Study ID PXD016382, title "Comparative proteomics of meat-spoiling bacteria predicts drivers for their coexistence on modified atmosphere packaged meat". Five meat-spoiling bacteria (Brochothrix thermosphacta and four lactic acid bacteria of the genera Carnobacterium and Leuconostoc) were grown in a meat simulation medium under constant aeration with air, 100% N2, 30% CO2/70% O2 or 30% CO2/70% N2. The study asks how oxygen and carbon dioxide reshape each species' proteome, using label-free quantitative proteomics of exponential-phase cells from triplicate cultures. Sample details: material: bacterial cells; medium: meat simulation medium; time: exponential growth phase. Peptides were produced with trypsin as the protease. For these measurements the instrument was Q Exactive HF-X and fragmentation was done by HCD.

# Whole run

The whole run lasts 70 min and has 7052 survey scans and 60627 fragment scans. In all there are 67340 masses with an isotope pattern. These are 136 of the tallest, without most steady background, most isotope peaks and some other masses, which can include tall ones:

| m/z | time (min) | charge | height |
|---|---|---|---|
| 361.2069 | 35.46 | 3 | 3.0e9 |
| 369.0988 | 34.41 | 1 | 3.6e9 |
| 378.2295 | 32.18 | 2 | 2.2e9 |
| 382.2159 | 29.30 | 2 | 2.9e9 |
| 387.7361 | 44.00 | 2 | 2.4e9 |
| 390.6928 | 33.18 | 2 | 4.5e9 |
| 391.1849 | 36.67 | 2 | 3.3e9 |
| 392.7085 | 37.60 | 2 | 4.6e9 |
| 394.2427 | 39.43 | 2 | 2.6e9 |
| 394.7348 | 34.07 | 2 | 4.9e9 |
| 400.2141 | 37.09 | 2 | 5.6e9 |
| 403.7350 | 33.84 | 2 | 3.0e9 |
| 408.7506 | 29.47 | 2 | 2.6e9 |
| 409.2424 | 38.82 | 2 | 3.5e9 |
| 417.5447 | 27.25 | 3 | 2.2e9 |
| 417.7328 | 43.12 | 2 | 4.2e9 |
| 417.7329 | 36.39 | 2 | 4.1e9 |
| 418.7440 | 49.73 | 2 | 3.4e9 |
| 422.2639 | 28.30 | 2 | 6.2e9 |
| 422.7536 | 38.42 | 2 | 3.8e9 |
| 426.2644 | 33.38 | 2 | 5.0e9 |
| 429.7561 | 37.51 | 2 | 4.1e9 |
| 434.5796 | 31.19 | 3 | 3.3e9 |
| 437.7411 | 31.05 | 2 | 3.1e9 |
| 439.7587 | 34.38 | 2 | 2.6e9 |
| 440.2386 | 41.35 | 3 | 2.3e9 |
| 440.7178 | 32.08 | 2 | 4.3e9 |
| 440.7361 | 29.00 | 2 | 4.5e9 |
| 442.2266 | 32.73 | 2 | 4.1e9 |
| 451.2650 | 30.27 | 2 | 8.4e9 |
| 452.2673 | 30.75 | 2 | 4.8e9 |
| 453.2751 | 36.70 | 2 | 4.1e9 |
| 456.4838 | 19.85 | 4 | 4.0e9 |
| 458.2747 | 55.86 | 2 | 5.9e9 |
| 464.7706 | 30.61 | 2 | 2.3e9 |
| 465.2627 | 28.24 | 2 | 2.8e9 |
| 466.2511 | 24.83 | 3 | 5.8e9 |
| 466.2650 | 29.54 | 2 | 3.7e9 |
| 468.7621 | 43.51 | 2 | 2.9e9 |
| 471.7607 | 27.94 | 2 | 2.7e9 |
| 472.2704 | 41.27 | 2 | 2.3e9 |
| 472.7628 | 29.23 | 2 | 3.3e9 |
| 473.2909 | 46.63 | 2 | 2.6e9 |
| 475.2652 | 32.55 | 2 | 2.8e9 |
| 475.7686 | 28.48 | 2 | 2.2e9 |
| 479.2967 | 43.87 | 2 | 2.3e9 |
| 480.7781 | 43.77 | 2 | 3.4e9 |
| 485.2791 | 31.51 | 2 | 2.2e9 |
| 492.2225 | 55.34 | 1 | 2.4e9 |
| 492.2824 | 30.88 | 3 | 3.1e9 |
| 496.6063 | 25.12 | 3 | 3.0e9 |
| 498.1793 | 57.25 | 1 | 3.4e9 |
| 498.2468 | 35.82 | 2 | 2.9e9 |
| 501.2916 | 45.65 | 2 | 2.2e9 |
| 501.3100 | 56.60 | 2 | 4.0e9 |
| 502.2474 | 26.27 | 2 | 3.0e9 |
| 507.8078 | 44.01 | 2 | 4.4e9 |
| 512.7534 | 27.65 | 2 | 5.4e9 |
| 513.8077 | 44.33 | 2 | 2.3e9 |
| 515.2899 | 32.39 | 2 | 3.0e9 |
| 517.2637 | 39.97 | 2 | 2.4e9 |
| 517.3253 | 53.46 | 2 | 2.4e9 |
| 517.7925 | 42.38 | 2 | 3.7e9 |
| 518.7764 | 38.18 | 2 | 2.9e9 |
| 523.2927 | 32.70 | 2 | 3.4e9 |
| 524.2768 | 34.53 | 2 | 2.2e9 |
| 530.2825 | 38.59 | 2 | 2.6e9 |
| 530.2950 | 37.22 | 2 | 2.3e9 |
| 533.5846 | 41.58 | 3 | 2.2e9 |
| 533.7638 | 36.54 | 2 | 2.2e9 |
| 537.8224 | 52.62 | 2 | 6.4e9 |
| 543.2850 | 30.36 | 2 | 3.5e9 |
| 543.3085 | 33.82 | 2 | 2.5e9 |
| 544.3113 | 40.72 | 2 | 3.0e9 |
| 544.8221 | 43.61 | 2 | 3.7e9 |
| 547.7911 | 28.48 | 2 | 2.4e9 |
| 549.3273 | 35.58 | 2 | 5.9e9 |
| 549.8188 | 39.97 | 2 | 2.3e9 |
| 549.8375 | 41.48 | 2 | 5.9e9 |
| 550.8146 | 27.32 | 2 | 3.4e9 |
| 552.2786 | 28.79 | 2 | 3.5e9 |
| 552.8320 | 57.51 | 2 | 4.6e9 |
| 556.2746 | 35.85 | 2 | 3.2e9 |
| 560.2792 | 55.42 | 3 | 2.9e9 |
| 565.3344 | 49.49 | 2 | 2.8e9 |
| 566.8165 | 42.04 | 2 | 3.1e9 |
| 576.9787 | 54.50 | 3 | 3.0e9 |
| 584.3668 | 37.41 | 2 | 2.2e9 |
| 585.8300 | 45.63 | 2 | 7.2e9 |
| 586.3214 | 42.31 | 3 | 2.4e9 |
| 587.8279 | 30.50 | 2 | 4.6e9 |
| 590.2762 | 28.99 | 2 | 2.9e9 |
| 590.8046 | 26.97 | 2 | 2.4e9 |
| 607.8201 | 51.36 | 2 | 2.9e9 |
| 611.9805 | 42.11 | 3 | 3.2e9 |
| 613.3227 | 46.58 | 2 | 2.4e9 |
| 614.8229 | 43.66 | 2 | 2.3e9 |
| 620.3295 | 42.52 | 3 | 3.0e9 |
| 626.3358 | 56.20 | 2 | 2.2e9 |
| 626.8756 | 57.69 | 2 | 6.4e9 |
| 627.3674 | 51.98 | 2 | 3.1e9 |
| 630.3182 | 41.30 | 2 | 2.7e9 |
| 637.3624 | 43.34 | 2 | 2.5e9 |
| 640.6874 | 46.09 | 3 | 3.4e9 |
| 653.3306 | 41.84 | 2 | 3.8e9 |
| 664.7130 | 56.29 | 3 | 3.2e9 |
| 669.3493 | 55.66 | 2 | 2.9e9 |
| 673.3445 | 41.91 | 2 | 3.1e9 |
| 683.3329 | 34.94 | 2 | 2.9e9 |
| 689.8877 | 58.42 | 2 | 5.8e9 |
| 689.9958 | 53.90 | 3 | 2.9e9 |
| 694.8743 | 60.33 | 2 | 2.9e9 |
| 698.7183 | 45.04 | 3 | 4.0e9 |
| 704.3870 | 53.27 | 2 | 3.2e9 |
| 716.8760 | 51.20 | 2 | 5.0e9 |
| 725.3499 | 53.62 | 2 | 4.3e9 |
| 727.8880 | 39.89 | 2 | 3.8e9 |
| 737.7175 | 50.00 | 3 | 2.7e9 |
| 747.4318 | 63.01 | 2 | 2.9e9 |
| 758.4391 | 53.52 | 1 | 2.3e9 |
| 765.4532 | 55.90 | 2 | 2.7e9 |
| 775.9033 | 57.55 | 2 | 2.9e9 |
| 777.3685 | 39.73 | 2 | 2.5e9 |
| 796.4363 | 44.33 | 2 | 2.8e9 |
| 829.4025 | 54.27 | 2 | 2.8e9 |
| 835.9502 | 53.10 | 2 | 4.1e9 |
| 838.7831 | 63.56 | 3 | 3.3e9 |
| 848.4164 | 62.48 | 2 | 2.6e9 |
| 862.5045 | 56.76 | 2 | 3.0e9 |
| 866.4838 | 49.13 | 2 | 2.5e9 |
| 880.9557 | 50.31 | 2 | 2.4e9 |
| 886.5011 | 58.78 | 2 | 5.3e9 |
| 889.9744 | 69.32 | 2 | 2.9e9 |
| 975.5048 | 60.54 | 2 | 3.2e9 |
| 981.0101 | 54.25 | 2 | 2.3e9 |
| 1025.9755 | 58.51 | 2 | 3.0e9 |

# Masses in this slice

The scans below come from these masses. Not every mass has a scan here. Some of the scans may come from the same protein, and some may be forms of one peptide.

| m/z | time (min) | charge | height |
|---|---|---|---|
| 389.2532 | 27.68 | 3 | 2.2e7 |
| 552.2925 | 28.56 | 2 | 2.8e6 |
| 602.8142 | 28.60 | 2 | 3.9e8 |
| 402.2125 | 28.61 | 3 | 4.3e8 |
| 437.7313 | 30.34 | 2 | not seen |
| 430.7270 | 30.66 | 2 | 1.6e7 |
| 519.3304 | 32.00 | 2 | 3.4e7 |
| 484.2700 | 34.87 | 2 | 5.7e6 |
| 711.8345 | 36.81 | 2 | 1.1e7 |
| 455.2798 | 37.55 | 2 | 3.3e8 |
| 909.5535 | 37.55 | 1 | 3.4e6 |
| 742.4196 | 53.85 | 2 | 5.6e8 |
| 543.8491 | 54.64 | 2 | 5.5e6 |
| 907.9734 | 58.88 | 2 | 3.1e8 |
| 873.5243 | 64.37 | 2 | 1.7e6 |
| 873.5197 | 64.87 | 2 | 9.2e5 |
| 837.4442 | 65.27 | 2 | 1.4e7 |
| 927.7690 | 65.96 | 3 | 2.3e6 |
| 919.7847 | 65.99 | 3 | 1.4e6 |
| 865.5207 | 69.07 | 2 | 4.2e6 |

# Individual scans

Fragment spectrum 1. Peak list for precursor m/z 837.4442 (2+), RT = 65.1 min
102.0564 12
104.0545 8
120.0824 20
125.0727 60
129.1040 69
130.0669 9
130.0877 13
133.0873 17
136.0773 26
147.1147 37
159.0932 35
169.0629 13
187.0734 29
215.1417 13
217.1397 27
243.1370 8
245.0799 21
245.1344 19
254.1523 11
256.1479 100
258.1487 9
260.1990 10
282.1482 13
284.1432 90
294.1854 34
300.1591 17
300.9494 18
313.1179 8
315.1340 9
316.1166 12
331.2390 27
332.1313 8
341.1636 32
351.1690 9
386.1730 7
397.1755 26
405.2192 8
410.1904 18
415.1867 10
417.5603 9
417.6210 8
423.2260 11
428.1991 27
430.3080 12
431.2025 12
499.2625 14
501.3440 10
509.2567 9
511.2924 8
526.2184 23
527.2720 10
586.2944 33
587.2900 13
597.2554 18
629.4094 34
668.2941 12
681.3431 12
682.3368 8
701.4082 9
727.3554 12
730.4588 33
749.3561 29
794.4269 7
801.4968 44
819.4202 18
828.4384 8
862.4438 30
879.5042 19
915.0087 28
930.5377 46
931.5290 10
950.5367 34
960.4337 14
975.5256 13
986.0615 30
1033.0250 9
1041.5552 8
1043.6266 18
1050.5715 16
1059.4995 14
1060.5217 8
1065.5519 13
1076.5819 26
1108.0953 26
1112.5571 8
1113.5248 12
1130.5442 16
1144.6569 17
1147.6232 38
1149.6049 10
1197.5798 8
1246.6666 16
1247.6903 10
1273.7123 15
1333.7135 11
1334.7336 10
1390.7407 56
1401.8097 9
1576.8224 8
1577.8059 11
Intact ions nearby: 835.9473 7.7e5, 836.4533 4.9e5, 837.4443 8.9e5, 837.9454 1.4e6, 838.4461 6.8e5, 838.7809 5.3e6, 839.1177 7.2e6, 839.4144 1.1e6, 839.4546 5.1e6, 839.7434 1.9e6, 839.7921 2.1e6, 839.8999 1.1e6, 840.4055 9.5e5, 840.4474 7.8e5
Best hit: PWGSVATILYYEFK, very high, 99%
Ion assignments:
mz,ion
147.1147,y1
294.1854,y2
423.2260,y3
586.2944,y4
749.3561,y5
862.4438,y6
975.5256,y7
1076.5819,y8
1147.6232,y9
1246.6666,y10
1333.7135,y11
1390.7407,y12
1576.8224,y13
284.1432,b2
341.1636,b3
428.1991,b4
527.2720,b5
129.1040,y1-H2O
130.0877,y1-NH3
405.2192,y3-H2O
410.1904,b4-H2O
509.2567,b5-H2O
681.3431,b7-H2O
794.4269,b8-H2O
256.1479,a2
828.4384,parent-H2O^2+
258.1487,internal-SVA
102.0564,immonium E
120.0824,immonium F
136.0773,immonium Y
159.0932,immonium W

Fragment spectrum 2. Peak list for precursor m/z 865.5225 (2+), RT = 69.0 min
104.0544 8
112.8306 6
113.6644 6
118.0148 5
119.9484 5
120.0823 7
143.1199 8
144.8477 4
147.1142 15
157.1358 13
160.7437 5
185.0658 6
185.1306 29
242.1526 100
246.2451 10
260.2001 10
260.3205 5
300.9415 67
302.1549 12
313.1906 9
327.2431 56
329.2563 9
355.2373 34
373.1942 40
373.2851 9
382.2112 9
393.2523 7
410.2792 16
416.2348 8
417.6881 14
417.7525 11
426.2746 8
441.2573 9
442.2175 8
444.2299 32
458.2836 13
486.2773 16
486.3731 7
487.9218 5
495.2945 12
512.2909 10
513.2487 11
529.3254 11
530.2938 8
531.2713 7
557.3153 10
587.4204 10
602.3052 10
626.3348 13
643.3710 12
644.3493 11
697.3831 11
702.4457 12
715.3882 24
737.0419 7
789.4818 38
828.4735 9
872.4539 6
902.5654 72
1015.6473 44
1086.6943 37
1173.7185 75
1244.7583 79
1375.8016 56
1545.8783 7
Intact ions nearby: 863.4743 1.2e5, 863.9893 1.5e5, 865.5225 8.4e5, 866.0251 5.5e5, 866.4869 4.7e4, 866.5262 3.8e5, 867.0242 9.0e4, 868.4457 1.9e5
Best hit: IAGLMASAIISDTLLLK, very high, 99%
Ion assignments:
mz,ion
147.1142,y1
260.2001,y2
373.2851,y3
486.3731,y4
587.4204,y5
702.4457,y6
789.4818,y7
902.5654,y8
1015.6473,y9
1086.6943,y10
1173.7185,y11
1244.7583,y12
1375.8016,y13
185.1306,b2
242.1526,b3
355.2373,b4
486.2773,b5
557.3153,b6
644.3493,b7
715.3882,b8
828.4735,b9
626.3348,b7-H2O
697.3831,b8-H2O
157.1358,a2
327.2431,a4
458.2836,a5
529.3254,a6
302.1549,internal-GLM
373.1942,internal-AGLM
104.0544,immonium M

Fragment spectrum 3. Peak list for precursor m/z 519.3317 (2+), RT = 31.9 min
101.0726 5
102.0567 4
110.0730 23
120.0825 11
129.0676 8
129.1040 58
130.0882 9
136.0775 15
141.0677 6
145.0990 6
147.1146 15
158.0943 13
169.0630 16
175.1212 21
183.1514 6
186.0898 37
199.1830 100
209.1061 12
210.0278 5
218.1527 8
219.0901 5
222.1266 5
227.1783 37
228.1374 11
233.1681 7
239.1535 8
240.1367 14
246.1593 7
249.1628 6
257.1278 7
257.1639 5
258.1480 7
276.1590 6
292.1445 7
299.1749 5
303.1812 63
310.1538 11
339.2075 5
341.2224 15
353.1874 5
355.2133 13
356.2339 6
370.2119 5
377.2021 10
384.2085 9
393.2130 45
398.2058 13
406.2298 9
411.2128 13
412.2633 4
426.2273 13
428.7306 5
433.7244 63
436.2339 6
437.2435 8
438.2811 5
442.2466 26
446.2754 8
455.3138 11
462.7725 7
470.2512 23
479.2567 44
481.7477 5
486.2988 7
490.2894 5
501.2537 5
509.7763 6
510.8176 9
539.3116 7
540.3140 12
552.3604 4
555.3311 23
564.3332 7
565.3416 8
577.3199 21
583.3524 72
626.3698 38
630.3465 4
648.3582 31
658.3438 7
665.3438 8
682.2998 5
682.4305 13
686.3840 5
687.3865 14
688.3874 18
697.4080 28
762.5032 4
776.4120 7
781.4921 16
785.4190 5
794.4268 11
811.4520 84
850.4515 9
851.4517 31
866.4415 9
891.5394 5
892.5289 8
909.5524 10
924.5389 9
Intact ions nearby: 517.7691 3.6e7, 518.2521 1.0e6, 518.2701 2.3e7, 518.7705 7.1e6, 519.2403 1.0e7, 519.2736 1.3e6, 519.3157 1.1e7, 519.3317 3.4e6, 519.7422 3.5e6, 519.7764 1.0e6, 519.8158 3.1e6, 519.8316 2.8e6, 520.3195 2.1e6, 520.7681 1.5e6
Best hit: KQVVPPLEK, high, 90%
Ion assignments:
mz,ion
147.1146,y1
276.1590,y2
486.2988,y4
583.3524,y5
781.4921,y7
909.5524,y8
257.1639,b2
356.2339,b3
552.3604,b5
762.5032,b7
891.5394,b8
446.2754,b8^2+
129.1040,y1-H2O
130.0882,y1-NH3
258.1480,y2-H2O
565.3416,y5-H2O
892.5289,y8-NH3
239.1535,b2-H2O
240.1367,b2-NH3
339.2075,b3-NH3
438.2811,b4-NH3
510.8176,parent-NH3^2+
101.0726,immonium Q
102.0567,immonium E
Probable co-eluting peptide: LLNAAISHAK (2+, m/z 519.31): y2 218.1527, b2 227.1783, b3 341.2224, y3 355.2133, b4 412.2633, y4 442.2466, y5 555.3311, y6 626.3698, y7 697.4080, y8 811.4520, y9 924.5389

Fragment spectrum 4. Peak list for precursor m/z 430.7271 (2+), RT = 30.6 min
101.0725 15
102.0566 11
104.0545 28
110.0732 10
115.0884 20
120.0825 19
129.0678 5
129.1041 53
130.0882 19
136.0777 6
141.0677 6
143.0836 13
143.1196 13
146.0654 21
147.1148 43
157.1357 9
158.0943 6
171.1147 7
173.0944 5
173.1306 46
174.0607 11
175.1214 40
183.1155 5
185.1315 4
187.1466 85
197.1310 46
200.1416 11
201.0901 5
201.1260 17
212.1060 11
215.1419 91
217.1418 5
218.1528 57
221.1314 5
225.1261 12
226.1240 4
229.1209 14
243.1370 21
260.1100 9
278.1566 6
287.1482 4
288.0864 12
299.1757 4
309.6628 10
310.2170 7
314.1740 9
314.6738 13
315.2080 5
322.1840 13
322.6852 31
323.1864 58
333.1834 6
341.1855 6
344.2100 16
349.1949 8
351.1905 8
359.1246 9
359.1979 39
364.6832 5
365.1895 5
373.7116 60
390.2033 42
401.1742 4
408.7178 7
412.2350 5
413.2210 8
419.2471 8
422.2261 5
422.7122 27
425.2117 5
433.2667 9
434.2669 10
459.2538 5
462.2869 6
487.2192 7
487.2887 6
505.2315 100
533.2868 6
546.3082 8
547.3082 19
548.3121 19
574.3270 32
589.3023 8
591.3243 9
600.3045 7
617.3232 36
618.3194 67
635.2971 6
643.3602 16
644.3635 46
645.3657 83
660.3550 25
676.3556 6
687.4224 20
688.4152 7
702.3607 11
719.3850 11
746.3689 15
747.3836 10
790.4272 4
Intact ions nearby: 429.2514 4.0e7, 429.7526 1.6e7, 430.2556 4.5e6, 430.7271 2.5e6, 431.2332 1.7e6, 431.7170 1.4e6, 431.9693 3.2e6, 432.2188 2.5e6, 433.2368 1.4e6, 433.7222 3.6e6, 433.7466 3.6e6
Best hit: ELIDGDAK, very high, 98%
Ion assignments:
mz,ion
147.1148,y1
218.1528,y2
333.1834,y3
390.2033,y4
505.2315,y5
618.3194,y6
309.6628,y6^2+
243.1370,b2
129.1041,y1-H2O
130.0882,y1-NH3
200.1416,y2-H2O
201.1260,y2-NH3
487.2192,y5-H2O
600.3045,y6-H2O
225.1261,b2-H2O
102.0566,a1
215.1419,a2
288.0864,internal-DGD
359.1246,internal-DGDA
401.1742,internal-IDGD
Probable co-eluting peptide: AAQELAMK (2+, m/z 431.24): b2 143.0836, y2 278.1566, y3 349.1949, y5 591.3243, y6 719.3850, y7 790.4272

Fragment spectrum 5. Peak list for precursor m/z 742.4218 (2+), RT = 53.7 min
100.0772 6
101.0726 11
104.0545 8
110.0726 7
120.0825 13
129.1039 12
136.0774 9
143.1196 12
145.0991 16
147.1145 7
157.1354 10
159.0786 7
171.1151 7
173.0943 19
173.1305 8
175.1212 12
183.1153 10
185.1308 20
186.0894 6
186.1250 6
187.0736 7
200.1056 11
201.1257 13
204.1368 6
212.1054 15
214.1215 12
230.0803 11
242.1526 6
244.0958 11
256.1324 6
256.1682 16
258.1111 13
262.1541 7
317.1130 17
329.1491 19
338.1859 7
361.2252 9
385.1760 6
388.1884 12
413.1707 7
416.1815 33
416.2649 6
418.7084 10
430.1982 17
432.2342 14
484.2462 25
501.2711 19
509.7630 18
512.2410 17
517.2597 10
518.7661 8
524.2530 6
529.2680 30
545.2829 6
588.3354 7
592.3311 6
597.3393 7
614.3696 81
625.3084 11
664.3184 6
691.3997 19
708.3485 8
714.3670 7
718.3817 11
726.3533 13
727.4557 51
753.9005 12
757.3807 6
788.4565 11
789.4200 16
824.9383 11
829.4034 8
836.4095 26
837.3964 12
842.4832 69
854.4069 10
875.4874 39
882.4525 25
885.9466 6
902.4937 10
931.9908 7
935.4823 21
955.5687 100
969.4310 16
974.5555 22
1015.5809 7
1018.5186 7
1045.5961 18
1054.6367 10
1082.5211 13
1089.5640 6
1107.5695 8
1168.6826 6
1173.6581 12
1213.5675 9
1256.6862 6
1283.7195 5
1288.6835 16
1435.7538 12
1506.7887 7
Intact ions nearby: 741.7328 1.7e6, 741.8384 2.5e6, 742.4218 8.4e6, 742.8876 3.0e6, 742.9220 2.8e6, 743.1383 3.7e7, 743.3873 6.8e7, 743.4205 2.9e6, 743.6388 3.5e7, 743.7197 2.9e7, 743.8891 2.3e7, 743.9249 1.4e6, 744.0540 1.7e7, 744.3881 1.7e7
Best hit: ISDNVIDLPGVVSR, very high, 99%
Ion assignments:
mz,ion
175.1212,y1
262.1541,y2
361.2252,y3
614.3696,y6
727.4557,y7
842.4832,y8
955.5687,y9
1054.6367,y10
1168.6826,y11
1283.7195,y12
201.1257,b2
430.1982,b4
529.2680,b5
757.3807,b7
597.3393,y6-NH3
183.1153,b2-H2O
413.1707,b4-NH3
512.2410,b5-NH3
173.1305,a2
501.2711,a5
256.1682,internal-GVV
317.1130,internal-SDN
329.1491,internal-DNV
416.1815,internal-SDNV
Probable co-eluting peptide: GHIGLNVPNIMLDQTTGEYR (3+, m/z 743.39): y2 338.1859, y4 524.2530, b6 592.3311, b7 691.3997, y6 726.3533, b8 788.4565, y7 854.4069, b9 902.4937, b10 1015.5809, y9 1082.5211, y10 1213.5675

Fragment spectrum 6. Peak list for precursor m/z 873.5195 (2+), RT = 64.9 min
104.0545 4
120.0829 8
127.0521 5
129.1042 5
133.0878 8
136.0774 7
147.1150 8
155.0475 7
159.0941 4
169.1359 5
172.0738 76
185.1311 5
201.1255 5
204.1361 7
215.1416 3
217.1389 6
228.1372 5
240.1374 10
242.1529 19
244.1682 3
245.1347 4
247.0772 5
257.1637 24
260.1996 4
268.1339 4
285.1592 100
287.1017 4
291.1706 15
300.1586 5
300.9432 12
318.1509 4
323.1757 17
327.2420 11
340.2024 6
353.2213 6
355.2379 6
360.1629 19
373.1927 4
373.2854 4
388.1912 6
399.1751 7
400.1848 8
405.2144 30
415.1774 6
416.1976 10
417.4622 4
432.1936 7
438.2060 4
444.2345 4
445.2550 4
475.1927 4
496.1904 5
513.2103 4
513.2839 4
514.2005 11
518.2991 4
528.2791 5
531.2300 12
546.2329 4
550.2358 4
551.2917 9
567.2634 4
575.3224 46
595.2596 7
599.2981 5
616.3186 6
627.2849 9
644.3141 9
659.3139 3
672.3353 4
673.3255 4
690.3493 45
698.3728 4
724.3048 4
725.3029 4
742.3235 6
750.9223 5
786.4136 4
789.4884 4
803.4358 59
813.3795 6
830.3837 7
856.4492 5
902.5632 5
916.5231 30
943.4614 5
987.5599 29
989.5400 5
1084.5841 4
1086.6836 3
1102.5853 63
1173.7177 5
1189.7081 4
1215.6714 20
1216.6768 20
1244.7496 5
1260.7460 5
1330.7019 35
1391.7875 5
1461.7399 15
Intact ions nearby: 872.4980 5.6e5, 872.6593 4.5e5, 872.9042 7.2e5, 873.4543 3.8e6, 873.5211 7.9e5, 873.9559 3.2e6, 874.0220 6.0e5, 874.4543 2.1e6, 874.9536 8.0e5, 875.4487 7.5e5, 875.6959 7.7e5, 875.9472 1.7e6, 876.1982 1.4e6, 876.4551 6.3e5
Compared with scan 2, the neutral mass is about 15.99 Da heavier. The peaks in common include that scan's y1, y2, y3, y7, y8, y10, y11 and y12. Moved by the same mass: that scan's y13 to 1391.7875.
Best hit: IAGLM[+15.9949]ASAIISDTLLLK, high, 90%
Ion assignments:
mz,ion
147.1150,y1
260.1996,y2
373.2854,y3
789.4884,y7
902.5632,y8
1086.6836,y10
1173.7177,y11
1244.7496,y12
1391.7875,y13
185.1311,b2
242.1529,b3
355.2379,b4
129.1042,y1-H2O
327.2420,a4
104.0545,immonium M
Probable co-eluting peptide: GNLMDIDAIIDGLNSGK (2+, m/z 873.45): b2 172.0738, y2 204.1361, b3 285.1592, y3 291.1706, y4 405.2144, b4 416.1976, y5 518.2991, b5 531.2300, y6 575.3224, b6 644.3141, y7 690.3493, y8 803.4358, b8 830.3837, y9 916.5231, b9 943.4614, y10 987.5599, y11 1102.5853, y12 1215.6714, y13 1330.7019, y14 1461.7399

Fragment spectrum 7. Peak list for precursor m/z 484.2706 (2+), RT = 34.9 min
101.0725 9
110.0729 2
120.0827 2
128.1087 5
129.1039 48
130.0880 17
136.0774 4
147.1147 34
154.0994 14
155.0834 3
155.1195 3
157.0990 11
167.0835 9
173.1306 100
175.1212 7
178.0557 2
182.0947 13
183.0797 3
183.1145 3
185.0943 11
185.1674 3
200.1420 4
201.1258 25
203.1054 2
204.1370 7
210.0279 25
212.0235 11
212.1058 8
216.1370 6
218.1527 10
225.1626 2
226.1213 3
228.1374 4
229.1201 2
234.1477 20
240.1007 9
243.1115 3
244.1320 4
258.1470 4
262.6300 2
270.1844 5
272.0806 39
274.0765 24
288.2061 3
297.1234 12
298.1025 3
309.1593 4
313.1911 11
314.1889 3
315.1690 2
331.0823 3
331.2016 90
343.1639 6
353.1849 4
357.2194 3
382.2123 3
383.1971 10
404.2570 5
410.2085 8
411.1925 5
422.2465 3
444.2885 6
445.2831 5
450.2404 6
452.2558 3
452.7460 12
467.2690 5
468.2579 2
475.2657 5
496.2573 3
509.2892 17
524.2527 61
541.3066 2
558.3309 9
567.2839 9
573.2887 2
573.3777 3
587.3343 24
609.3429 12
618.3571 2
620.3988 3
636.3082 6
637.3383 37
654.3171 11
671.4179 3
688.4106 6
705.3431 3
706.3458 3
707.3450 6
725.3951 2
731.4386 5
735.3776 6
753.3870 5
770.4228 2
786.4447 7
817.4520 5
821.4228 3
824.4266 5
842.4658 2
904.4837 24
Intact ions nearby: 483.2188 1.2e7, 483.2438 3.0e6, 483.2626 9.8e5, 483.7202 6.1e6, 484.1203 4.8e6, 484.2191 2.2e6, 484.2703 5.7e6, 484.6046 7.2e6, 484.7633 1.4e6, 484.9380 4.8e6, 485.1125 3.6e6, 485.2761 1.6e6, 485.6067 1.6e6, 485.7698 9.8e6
Best hit: QAD[-18.0106]INIPSK, moderate, 65%; something else, very low, 35%
Ion assignments:
mz,ion
147.1147,y1
234.1477,y2
331.2016,y3
444.2885,y4
558.3309,y5
671.4179,y6
297.1234,b3
410.2085,b4
524.2527,b5
637.3383,b6
821.4228,b8
129.1039,y1-H2O
130.0880,y1-NH3
216.1370,y2-H2O
313.1911,y3-H2O
541.3066,y5-NH3
182.0947,b2-H2O
183.0797,b2-NH3
101.0725,a1
382.2123,a4
496.2573,a5
609.3429,a6
475.2657,parent-H2O^2+

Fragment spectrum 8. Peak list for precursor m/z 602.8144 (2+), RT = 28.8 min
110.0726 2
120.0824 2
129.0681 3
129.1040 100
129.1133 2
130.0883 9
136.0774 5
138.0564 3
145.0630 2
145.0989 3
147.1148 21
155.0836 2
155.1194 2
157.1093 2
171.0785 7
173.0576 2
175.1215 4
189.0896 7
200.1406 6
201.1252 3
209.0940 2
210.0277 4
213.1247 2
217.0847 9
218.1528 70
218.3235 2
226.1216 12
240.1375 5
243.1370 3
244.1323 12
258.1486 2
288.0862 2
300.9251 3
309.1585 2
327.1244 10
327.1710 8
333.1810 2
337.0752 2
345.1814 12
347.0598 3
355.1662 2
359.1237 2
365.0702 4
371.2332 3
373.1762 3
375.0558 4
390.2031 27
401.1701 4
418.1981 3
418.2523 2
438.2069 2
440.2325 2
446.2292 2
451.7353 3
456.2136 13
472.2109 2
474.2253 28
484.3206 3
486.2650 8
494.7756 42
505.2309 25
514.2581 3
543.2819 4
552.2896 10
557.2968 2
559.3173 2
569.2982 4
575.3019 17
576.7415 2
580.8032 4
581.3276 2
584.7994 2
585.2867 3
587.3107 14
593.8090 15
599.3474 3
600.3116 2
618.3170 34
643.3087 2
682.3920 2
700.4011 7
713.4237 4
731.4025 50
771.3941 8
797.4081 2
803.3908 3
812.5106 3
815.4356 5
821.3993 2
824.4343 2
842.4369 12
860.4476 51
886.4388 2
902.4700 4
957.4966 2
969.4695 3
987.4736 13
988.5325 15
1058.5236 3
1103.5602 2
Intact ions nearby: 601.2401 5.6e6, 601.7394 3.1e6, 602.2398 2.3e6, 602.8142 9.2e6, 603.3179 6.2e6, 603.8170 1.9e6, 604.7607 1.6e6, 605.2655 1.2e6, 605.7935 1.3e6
Relative to scan 4, this peptide measures about 344.17 Da heavier. The peaks in common include scan 4's y1, y2, y3, y4, y5 and y6. Shifted by that mass: that scan's b2 to 587.3107 (b5 here).
Best hit: TDKELIDGDAK, very high, 99%
Ion assignments:
mz,ion
147.1148,y1
218.1528,y2
333.1810,y3
390.2031,y4
505.2309,y5
618.3170,y6
731.4025,y7
860.4476,y8
494.7756,y9^2+
552.2896,y10^2+
217.0847,b2
345.1814,b3
474.2253,b4
587.3107,b5
700.4011,b6
987.4736,b9
129.1040,y1-H2O
130.0883,y1-NH3
200.1406,y2-H2O
201.1252,y2-NH3
373.1762,y4-NH3
600.3116,y6-H2O
842.4369,y8-H2O
486.2650,y9-NH3^2+
543.2819,y10-H2O^2+
327.1710,b3-H2O
456.2136,b4-H2O
569.2982,b5-H2O
682.3920,b6-H2O
797.4081,b7-H2O
969.4695,b9-H2O
189.0896,a2
446.2292,a4
559.3173,a5
593.8090,parent-H2O^2+
145.0630,internal-DG-CO
173.0576,internal-DG
240.1375,internal-KE-H2O
243.1370,internal-EL
244.1323,internal-DK
258.1486,internal-KE
288.0862,internal-DGD
359.1237,internal-DGDA
371.2332,internal-KEL
401.1701,internal-IDGD
484.3206,internal-KELI

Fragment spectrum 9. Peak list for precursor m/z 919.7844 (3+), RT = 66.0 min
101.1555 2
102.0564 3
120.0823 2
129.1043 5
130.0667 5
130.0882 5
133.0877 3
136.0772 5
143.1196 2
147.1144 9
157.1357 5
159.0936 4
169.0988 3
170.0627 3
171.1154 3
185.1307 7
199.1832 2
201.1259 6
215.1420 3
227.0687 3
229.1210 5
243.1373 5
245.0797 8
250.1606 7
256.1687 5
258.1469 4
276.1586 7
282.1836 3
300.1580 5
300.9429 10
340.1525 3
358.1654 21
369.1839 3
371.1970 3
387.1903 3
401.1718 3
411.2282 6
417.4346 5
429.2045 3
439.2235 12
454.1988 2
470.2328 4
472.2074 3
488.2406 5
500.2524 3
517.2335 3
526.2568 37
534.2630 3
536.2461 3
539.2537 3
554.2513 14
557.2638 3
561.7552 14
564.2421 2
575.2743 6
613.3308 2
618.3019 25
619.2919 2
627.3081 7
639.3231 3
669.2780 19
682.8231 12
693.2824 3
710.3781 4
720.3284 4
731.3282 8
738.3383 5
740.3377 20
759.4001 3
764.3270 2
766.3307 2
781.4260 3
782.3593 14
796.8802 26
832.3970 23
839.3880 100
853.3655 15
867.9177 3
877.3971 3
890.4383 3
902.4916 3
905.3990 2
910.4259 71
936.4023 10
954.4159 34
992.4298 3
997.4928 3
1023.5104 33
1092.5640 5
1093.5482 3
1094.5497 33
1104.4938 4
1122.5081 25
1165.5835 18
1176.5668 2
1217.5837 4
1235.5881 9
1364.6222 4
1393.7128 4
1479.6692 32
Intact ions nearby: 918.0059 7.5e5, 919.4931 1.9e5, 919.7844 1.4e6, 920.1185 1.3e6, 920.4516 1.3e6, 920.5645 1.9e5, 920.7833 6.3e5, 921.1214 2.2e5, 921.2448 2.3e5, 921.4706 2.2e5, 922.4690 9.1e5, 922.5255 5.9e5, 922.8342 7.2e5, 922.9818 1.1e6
Best hit: SPTTTSYDTPALEDLAAIAGLDDYEK, high, 95%; PSTTTSYDTPALEDLAAIAGLDDYEK, very low, 5%
The peaks leave doubt about the order of one residue pair.
Ion assignments (first sequence):
mz,ion
147.1144,y1
276.1586,y2
439.2235,y3
554.2513,y4
669.2780,y5
782.3593,y6
839.3880,y7
910.4259,y8
1023.5104,y9
1094.5497,y10
1165.5835,y11
387.1903,b4
488.2406,b5
575.2743,b6
738.3383,b7
853.3655,b8
954.4159,b9
1122.5081,b11
1235.5881,b12
1479.6692,b14
129.1043,y1-H2O
130.0882,y1-NH3
536.2461,y4-H2O
369.1839,b4-H2O
470.2328,b5-H2O
557.2638,b6-H2O
720.3284,b7-H2O
936.4023,b9-H2O
1104.4938,b11-H2O
1217.5837,b12-H2O
258.1469,a3
143.1196,internal-GL-CO
157.1357,internal-AL-CO
169.0988,internal-PA
171.1154,internal-GL
185.1307,internal-AL
201.1259,internal-DL-CO
215.1420,internal-LE-CO
227.0687,internal-ED-H2O
229.1210,internal-DL
243.1373,internal-LE
245.0797,internal-ED
256.1687,internal-LAA
282.1836,internal-PAL
300.1580,internal-PTT
340.1525,internal-LED-H2O
358.1654,internal-LED
371.1970,internal-DLAA
401.1718,internal-GLDD
411.2282,internal-PALE
429.2045,internal-ALED
526.2568,internal-PALED
102.0564,immonium E
136.0772,immonium Y

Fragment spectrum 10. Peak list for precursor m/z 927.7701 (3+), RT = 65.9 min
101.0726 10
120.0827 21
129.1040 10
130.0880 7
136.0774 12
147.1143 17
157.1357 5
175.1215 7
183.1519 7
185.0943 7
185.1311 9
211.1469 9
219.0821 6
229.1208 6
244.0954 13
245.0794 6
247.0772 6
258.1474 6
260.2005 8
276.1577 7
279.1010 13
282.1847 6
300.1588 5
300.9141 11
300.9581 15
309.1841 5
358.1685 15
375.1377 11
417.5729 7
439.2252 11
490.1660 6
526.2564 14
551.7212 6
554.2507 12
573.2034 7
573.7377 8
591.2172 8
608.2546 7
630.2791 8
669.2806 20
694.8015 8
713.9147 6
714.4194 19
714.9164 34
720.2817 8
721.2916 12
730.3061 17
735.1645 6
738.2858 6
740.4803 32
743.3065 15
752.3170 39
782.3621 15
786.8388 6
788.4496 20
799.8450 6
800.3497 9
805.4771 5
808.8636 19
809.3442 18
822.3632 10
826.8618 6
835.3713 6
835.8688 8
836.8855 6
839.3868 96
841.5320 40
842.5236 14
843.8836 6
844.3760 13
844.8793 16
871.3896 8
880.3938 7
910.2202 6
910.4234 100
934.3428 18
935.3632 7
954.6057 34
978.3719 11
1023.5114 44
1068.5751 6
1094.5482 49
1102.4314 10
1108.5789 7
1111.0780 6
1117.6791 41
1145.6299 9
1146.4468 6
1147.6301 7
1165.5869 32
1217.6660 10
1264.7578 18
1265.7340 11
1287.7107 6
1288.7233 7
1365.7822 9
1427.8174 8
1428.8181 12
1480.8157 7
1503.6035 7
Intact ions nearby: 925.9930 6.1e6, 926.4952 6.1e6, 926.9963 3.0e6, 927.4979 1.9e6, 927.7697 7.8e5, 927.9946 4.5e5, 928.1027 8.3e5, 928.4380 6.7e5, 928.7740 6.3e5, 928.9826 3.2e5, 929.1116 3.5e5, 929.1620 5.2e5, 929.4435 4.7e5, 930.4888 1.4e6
Compared with scan 9, the neutral mass is about 23.96 Da heavier. Recurring here: scan 9's y4, y5, y6, y7, y8, y9, y10 and y11. Moved by the same mass: scan 9's b9 to 978.3719.
Best hit: SPTTTSYDTPALEDLAAIAGLDDYEK, carrying an aluminium ion in place of three protons (+23.958 Da) at an undetermined site, high, 90%
Ion assignments:
mz,ion
147.1143,y1
276.1577,y2
439.2252,y3
554.2507,y4
669.2806,y5
782.3621,y6
839.3868,y7
910.4234,y8
1023.5114,y9
1094.5482,y10
1165.5869,y11
185.0943,b2
978.3719,b9
129.1040,y1-H2O
130.0880,y1-NH3
822.3632,y7-NH3
258.1474,a3
282.1847,internal-PAL
300.1588,internal-PTT
526.2564,internal-PALED
136.0774,immonium Y

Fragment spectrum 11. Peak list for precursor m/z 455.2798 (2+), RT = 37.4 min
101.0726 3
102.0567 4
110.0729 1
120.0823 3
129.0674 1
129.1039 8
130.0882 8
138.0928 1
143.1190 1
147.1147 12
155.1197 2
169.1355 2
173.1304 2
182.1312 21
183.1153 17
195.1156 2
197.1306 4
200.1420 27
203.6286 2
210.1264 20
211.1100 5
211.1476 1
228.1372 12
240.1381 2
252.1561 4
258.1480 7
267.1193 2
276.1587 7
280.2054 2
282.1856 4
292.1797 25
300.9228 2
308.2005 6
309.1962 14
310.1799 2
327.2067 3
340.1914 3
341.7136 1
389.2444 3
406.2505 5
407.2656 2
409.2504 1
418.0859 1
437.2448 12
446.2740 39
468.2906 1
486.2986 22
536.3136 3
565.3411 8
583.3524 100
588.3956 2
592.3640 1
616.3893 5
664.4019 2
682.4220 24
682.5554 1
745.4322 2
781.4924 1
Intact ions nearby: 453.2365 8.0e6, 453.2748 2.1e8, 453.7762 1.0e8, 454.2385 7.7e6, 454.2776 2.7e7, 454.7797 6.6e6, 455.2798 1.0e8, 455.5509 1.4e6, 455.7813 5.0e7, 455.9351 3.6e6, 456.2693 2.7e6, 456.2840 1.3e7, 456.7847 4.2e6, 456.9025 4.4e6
Relative to scan 3, this peptide measures about 128.10 Da lighter. Recurring here: that scan's y1, y2, y4, y5 and y7. Moved by the same mass: that scan's b3 to 228.1372 (b2 here).
Best hit: QVVPPLEK, very high, 99%
Ion assignments:
mz,ion
147.1147,y1
276.1587,y2
389.2444,y3
486.2986,y4
583.3524,y5
292.1797,y5^2+
682.4220,y6
341.7136,y6^2+
781.4924,y7
228.1372,b2
327.2067,b3
129.1039,y1-H2O
130.0882,y1-NH3
258.1480,y2-H2O
468.2906,y4-H2O
565.3411,y5-H2O
210.1264,b2-H2O
211.1100,b2-NH3
309.1962,b3-H2O
310.1799,b3-NH3
406.2505,b4-H2O
616.3893,b6-H2O
745.4322,b7-H2O
101.0726,a1
200.1420,a2
446.2740,parent-H2O^2+
169.1355,internal-VP-CO
195.1156,internal-PP
197.1306,internal-VP
211.1476,internal-PL
308.2005,internal-PPL
340.1914,internal-PLE
437.2448,internal-PPLE
102.0567,immonium E

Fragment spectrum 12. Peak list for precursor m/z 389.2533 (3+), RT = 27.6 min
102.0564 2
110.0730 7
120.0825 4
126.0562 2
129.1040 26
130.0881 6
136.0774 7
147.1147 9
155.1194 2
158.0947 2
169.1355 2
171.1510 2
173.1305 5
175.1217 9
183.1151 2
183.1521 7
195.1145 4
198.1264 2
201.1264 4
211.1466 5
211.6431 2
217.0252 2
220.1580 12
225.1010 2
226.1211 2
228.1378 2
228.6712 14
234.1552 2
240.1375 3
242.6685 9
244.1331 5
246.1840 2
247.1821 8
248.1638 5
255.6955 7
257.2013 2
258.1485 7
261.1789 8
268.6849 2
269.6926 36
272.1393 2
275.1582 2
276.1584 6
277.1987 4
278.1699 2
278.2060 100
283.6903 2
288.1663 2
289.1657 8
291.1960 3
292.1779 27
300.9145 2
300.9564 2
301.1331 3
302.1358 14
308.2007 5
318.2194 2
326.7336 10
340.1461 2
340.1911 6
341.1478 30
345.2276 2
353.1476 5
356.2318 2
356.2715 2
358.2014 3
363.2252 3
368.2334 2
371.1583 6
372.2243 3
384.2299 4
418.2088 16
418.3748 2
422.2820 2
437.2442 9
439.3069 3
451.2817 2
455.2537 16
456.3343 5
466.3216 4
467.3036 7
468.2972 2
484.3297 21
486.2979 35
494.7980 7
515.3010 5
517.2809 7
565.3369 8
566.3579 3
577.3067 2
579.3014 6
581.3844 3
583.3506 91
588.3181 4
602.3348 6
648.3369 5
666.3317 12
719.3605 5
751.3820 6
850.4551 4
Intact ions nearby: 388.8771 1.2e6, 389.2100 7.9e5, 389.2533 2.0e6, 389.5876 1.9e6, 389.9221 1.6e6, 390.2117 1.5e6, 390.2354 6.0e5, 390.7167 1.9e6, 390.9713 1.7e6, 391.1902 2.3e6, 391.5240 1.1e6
Compared with scan 3, the neutral mass is about 128.09 Da heavier. Recurring here: scan 3's y1, y2, y4 and y5. Shifted by that mass: that scan's b3 to 484.3297 (b4 here).
Best hit: KKQVVPPLEK, very high, 99%
Ion assignments:
mz,ion
147.1147,y1
276.1584,y2
486.2979,y4
583.3506,y5
292.1779,y5^2+
257.2013,b2
129.1040,b2^2+
484.3297,b4
242.6685,b4^2+
130.0881,y1-NH3
258.1485,y2-H2O
565.3369,y5-H2O
368.2334,b3-NH3
466.3216,b4-H2O
467.3036,b4-NH3
234.1552,b4-NH3^2+
283.6903,b5-NH3^2+
456.3343,a4
308.2007,internal-PPL
340.1911,internal-PLE
356.2318,internal-KQV
437.2442,internal-PPLE
102.0564,immonium E

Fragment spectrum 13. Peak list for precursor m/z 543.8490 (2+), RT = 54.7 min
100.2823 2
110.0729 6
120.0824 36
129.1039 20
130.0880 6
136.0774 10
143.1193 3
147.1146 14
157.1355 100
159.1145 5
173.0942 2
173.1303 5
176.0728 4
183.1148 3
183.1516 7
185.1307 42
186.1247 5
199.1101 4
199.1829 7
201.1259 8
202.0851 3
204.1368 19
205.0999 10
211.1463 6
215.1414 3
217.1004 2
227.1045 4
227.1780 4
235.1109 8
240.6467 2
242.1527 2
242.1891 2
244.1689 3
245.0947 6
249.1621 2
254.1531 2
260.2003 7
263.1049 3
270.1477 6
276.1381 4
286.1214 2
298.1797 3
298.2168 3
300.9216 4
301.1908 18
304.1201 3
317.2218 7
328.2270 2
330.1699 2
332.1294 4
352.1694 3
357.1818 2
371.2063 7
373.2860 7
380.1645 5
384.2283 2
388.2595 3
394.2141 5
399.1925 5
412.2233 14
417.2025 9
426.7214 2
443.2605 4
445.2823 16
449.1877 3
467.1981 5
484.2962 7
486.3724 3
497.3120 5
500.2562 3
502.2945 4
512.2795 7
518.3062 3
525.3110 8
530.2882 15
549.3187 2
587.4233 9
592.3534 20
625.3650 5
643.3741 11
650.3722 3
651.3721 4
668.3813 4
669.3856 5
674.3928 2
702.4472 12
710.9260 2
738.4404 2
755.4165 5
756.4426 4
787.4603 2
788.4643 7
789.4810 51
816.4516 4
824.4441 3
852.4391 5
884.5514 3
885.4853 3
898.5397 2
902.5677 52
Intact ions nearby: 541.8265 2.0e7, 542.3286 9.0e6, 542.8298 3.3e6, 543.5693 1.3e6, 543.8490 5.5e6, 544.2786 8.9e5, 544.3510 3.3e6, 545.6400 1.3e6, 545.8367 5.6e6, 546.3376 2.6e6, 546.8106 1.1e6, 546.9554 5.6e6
Compared with scan 2, the neutral mass is about 643.35 Da lighter. Shared peaks include that scan's y1, y2, y3, y4, y5, y6, y7 and y8. Shifted by that mass: that scan's b9 to 185.1307 (b2 here).
Best hit: AIISDTLLLK, very high, 99%
Ion assignments:
mz,ion
147.1146,y1
260.2003,y2
373.2860,y3
486.3724,y4
587.4233,y5
702.4472,y6
789.4810,y7
902.5677,y8
185.1307,b2
298.2168,b3
129.1039,y1-H2O
130.0880,y1-NH3
242.1891,y2-H2O
884.5514,y8-H2O
157.1355,a2
304.1201,internal-SDT
328.2270,internal-TLL
330.1699,internal-DTL
417.2025,internal-ISDT

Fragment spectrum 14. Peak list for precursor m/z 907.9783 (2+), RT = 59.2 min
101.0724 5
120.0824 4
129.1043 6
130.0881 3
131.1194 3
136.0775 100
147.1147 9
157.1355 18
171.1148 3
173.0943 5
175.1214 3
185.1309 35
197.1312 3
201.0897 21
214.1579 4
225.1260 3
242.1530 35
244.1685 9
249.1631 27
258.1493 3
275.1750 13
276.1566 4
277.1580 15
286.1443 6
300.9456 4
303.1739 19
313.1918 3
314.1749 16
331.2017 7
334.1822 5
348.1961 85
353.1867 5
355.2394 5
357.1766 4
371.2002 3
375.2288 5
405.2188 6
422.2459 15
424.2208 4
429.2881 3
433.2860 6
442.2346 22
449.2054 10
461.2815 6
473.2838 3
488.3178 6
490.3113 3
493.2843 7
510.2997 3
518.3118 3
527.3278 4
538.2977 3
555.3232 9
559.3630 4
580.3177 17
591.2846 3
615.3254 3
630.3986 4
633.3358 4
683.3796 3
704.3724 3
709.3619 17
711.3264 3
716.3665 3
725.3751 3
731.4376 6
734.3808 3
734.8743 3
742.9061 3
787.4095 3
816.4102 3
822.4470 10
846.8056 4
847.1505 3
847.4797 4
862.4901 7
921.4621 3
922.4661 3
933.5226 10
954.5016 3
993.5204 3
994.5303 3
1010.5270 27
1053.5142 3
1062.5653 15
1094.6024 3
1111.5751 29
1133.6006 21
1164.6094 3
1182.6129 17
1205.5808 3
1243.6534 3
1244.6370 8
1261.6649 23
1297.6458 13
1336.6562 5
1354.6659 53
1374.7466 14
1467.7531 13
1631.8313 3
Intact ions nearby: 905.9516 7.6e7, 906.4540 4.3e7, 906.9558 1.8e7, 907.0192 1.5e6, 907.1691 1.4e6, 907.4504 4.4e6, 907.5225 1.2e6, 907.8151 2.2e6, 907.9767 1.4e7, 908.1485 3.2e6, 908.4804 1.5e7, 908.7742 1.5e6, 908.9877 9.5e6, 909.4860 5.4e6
Best hit: ALYLGDATTSIESAFGAK, very high, 99%
Ion assignments:
mz,ion
147.1147,y1
275.1750,y3
422.2459,y4
493.2843,y5
580.3177,y6
709.3619,y7
822.4470,y8
1010.5270,y10
1111.5751,y11
1182.6129,y12
1297.6458,y13
1354.6659,y14
1467.7531,y15
734.3808,y15^2+
185.1309,b2
348.1961,b3
461.2815,b4
633.3358,b6
704.3724,b7
129.1043,y1-H2O
130.0881,y1-NH3
258.1493,y3-NH3
405.2188,y4-NH3
1164.6094,y12-H2O
1336.6562,y14-H2O
725.3751,y15-H2O^2+
615.3254,b6-H2O
787.4095,b8-H2O
157.1355,a2
433.2860,a4
171.1148,internal-LG
173.0943,internal-AT
249.1631,internal-LY-CO
277.1580,internal-LY
286.1443,internal-LGD
334.1822,internal-YLG
120.0824,immonium F
136.0775,immonium Y
Probable co-eluting peptide: AELQIQAEAMTAALVEK (2+, m/z 908.48): b2 201.0897, b3 314.1749, y3 375.2288, b4 442.2346, y4 488.3178, b5 555.3232, b6 683.3796, y7 731.4376, y9 933.5226, b9 954.5016, y10 1062.5653, y11 1133.6006, y12 1261.6649, y13 1374.7466

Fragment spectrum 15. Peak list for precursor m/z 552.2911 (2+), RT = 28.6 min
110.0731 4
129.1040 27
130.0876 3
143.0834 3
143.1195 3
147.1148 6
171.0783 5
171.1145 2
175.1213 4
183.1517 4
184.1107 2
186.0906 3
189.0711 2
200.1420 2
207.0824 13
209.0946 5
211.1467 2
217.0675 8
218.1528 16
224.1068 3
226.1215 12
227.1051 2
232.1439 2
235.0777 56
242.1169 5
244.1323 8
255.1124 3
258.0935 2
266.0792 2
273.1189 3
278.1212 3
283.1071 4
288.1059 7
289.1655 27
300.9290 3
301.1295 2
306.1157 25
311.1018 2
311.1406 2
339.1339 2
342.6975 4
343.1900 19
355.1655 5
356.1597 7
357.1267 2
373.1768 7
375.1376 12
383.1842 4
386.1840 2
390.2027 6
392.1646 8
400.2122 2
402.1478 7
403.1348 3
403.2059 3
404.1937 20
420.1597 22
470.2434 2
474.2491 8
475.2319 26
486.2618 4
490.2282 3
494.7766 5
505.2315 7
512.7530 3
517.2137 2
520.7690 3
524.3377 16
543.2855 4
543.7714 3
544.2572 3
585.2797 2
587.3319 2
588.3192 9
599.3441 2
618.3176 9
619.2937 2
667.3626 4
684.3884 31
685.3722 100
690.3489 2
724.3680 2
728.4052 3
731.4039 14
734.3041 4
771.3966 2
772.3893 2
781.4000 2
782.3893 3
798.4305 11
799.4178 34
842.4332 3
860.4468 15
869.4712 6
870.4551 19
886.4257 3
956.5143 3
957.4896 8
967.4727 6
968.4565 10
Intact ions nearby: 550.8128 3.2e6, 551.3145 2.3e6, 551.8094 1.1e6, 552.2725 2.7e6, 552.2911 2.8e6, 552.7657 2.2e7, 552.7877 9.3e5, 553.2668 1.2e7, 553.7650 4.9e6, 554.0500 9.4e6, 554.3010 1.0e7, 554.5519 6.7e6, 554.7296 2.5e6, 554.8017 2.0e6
Compared with scan 8, the neutral mass is about 101.05 Da lighter. Shared peaks include scan 8's y1, y2, y4, y5, y6, y7, y8 and y9^2+. Shifted by that mass: that scan's b3 to 244.1323 (b2 here), b4 to 373.1768 (b3 here), b5 to 486.2618 (b4 here), b6 to 599.3441 (b5 here), b9 to 886.4257 (b8 here).
Best hit: DKELIDGDAK, very high, 99%
Ion assignments:
mz,ion
147.1148,y1
218.1528,y2
390.2027,y4
505.2315,y5
618.3176,y6
731.4039,y7
860.4468,y8
494.7766,y9^2+
244.1323,b2
373.1768,b3
486.2618,b4
599.3441,b5
771.3966,b7
886.4257,b8
129.1040,y1-H2O
130.0876,y1-NH3
200.1420,y2-H2O
842.4332,y8-H2O
226.1215,b2-H2O
227.1051,b2-NH3
355.1655,b3-H2O
543.2855,parent-H2O^2+
543.7714,parent-NH3^2+

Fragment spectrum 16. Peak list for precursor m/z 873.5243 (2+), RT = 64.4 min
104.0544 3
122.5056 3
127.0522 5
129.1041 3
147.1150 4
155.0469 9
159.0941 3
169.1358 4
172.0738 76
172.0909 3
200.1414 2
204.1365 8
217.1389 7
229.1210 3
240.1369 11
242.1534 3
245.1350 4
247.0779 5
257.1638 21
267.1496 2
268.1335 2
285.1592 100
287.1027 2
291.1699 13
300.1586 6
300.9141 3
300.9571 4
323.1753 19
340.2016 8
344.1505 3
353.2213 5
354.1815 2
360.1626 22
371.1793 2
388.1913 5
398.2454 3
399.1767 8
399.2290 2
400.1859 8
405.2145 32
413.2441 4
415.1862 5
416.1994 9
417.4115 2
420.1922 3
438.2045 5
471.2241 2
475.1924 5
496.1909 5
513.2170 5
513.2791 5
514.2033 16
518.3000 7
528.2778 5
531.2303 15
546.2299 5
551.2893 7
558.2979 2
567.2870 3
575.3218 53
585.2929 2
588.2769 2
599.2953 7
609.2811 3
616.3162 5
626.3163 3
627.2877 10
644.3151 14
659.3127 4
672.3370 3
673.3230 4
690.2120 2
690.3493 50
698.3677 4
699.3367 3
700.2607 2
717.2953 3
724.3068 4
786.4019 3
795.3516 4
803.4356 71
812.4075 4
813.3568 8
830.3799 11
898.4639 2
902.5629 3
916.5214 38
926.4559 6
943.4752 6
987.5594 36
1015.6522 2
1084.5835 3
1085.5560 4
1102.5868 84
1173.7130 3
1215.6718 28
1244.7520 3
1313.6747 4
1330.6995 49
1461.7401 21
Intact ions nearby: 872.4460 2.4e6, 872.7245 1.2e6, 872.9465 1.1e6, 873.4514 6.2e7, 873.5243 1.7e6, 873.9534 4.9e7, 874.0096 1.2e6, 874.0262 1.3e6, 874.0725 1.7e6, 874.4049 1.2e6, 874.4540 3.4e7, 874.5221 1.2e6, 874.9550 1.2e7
The same precursor as scan 6. Recurring here: scan 6's b3, y1, y8, y11 and y12.
Best hit: IAGLM[+15.9949]ASAIISDTLLLK, high, 90%
Ion assignments:
mz,ion
147.1150,y1
902.5629,y8
1015.6522,y9
1173.7130,y11
1244.7520,y12
242.1534,b3
129.1041,y1-H2O
104.0544,immonium M
Probable co-eluting peptide: GNLMDIDAIIDGLNSGK (2+, m/z 873.45): b2 172.0738, y2 204.1365, b3 285.1592, y3 291.1699, y4 405.2145, b4 416.1994, y5 518.3000, b5 531.2303, y6 575.3218, b6 644.3151, y7 690.3493, y8 803.4356, b8 830.3799, y9 916.5214, y10 987.5594, y11 1102.5868, y12 1215.6718, y13 1330.6995, y14 1461.7401

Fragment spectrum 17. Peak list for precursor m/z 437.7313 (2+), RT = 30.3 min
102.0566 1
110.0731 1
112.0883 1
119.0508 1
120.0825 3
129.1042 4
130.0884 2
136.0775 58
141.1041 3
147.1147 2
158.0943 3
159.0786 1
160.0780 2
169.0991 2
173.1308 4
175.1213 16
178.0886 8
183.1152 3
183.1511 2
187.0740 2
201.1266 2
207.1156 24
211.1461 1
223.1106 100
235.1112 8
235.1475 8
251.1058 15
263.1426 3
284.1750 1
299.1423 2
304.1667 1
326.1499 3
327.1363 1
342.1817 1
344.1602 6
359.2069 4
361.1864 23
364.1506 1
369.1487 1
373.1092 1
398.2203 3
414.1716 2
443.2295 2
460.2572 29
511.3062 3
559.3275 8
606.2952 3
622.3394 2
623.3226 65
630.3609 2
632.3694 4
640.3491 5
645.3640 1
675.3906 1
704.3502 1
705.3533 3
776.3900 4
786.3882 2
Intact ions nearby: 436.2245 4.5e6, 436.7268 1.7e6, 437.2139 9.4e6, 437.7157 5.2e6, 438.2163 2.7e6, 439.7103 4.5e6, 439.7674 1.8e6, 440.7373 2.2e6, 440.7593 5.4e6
Best hit: SFEIGGHK, very high, 99%
Ion assignments:
mz,ion
147.1147,y1
284.1750,y2
398.2203,y4
511.3062,y5
640.3491,y6
235.1112,b2
364.1506,b3
129.1042,y1-H2O
130.0884,y1-NH3
622.3394,y6-H2O
623.3226,y6-NH3
207.1156,a2
102.0566,immonium E
110.0731,immonium H
120.0825,immonium F
Probable co-eluting peptide: SYYVGER (2+, m/z 437.21): y1 175.1213, b2 251.1058, y2 304.1667, y3 361.1864, b3 414.1716, y4 460.2572, y6 786.3882

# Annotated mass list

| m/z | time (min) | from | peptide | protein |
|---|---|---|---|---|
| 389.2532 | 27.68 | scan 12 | KKQVVPPLEK | inorganic diphosphatase (A0AB35FWP2) |
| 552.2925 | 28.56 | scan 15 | DKELIDGDAK | inorganic diphosphatase (A0AB35FWP2) |
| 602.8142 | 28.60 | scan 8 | TDKELIDGDAK | inorganic diphosphatase (A0AB35FWP2) |
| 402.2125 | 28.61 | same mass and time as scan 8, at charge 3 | TDKELIDGDAK | inorganic diphosphatase (A0AB35FWP2) |
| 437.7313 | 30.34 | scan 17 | SFEIGGHK | inorganic diphosphatase (A0AB35FWP2) |
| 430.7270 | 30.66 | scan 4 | ELIDGDAK | inorganic diphosphatase (A0AB35FWP2) |
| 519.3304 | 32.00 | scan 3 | KQVVPPLEK | inorganic diphosphatase (A0AB35FWP2) |
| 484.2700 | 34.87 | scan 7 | QAD[-18.0106]INIPSK (uncertain) | inorganic diphosphatase (A0AB35FWP2), if the peptide is right |
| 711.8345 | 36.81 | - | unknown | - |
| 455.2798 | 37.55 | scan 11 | QVVPPLEK | inorganic diphosphatase (A0AB35FWP2) |
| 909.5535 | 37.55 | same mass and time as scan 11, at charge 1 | QVVPPLEK | inorganic diphosphatase (A0AB35FWP2) |
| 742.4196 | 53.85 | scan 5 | ISDNVIDLPGVVSR | inorganic diphosphatase (A0AB35FWP2) |
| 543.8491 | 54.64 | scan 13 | AIISDTLLLK | inorganic diphosphatase (A0AB35FWP2) |
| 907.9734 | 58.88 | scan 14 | ALYLGDATTSIESAFGAK | inorganic diphosphatase (A0AB35FWP2) |
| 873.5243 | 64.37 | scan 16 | IAGLM[+15.9949]ASAIISDTLLLK | inorganic diphosphatase (A0AB35FWP2) |
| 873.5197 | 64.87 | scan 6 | IAGLM[+15.9949]ASAIISDTLLLK | inorganic diphosphatase (A0AB35FWP2) |
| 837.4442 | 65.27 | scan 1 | PWGSVATILYYEFK | inorganic diphosphatase (A0AB35FWP2) |
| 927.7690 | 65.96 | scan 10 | SPTTTSYDTPALEDLAAIAGLDDYEK + an aluminium ion in place of three protons (+23.958 Da) (site open) | inorganic diphosphatase (A0AB35FWP2) |
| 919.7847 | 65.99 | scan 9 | SPTTTSYDTPALEDLAAIAGLDDYEK | inorganic diphosphatase (A0AB35FWP2) |
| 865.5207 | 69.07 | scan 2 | IAGLMASAIISDTLLLK | inorganic diphosphatase (A0AB35FWP2) |

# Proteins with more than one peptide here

- Scans 1, 2, 3, 4, 5, 6, 8, 9, 10, 11, 12, 13, 14, 15, 16 and 17: 13 peptides of inorganic diphosphatase (KII88_00915, A0AB35FWP2). These scans cover residues 112-125, 135-177, 193-211 and 258-299 of its 301 residues. Scan 7 may belong here too.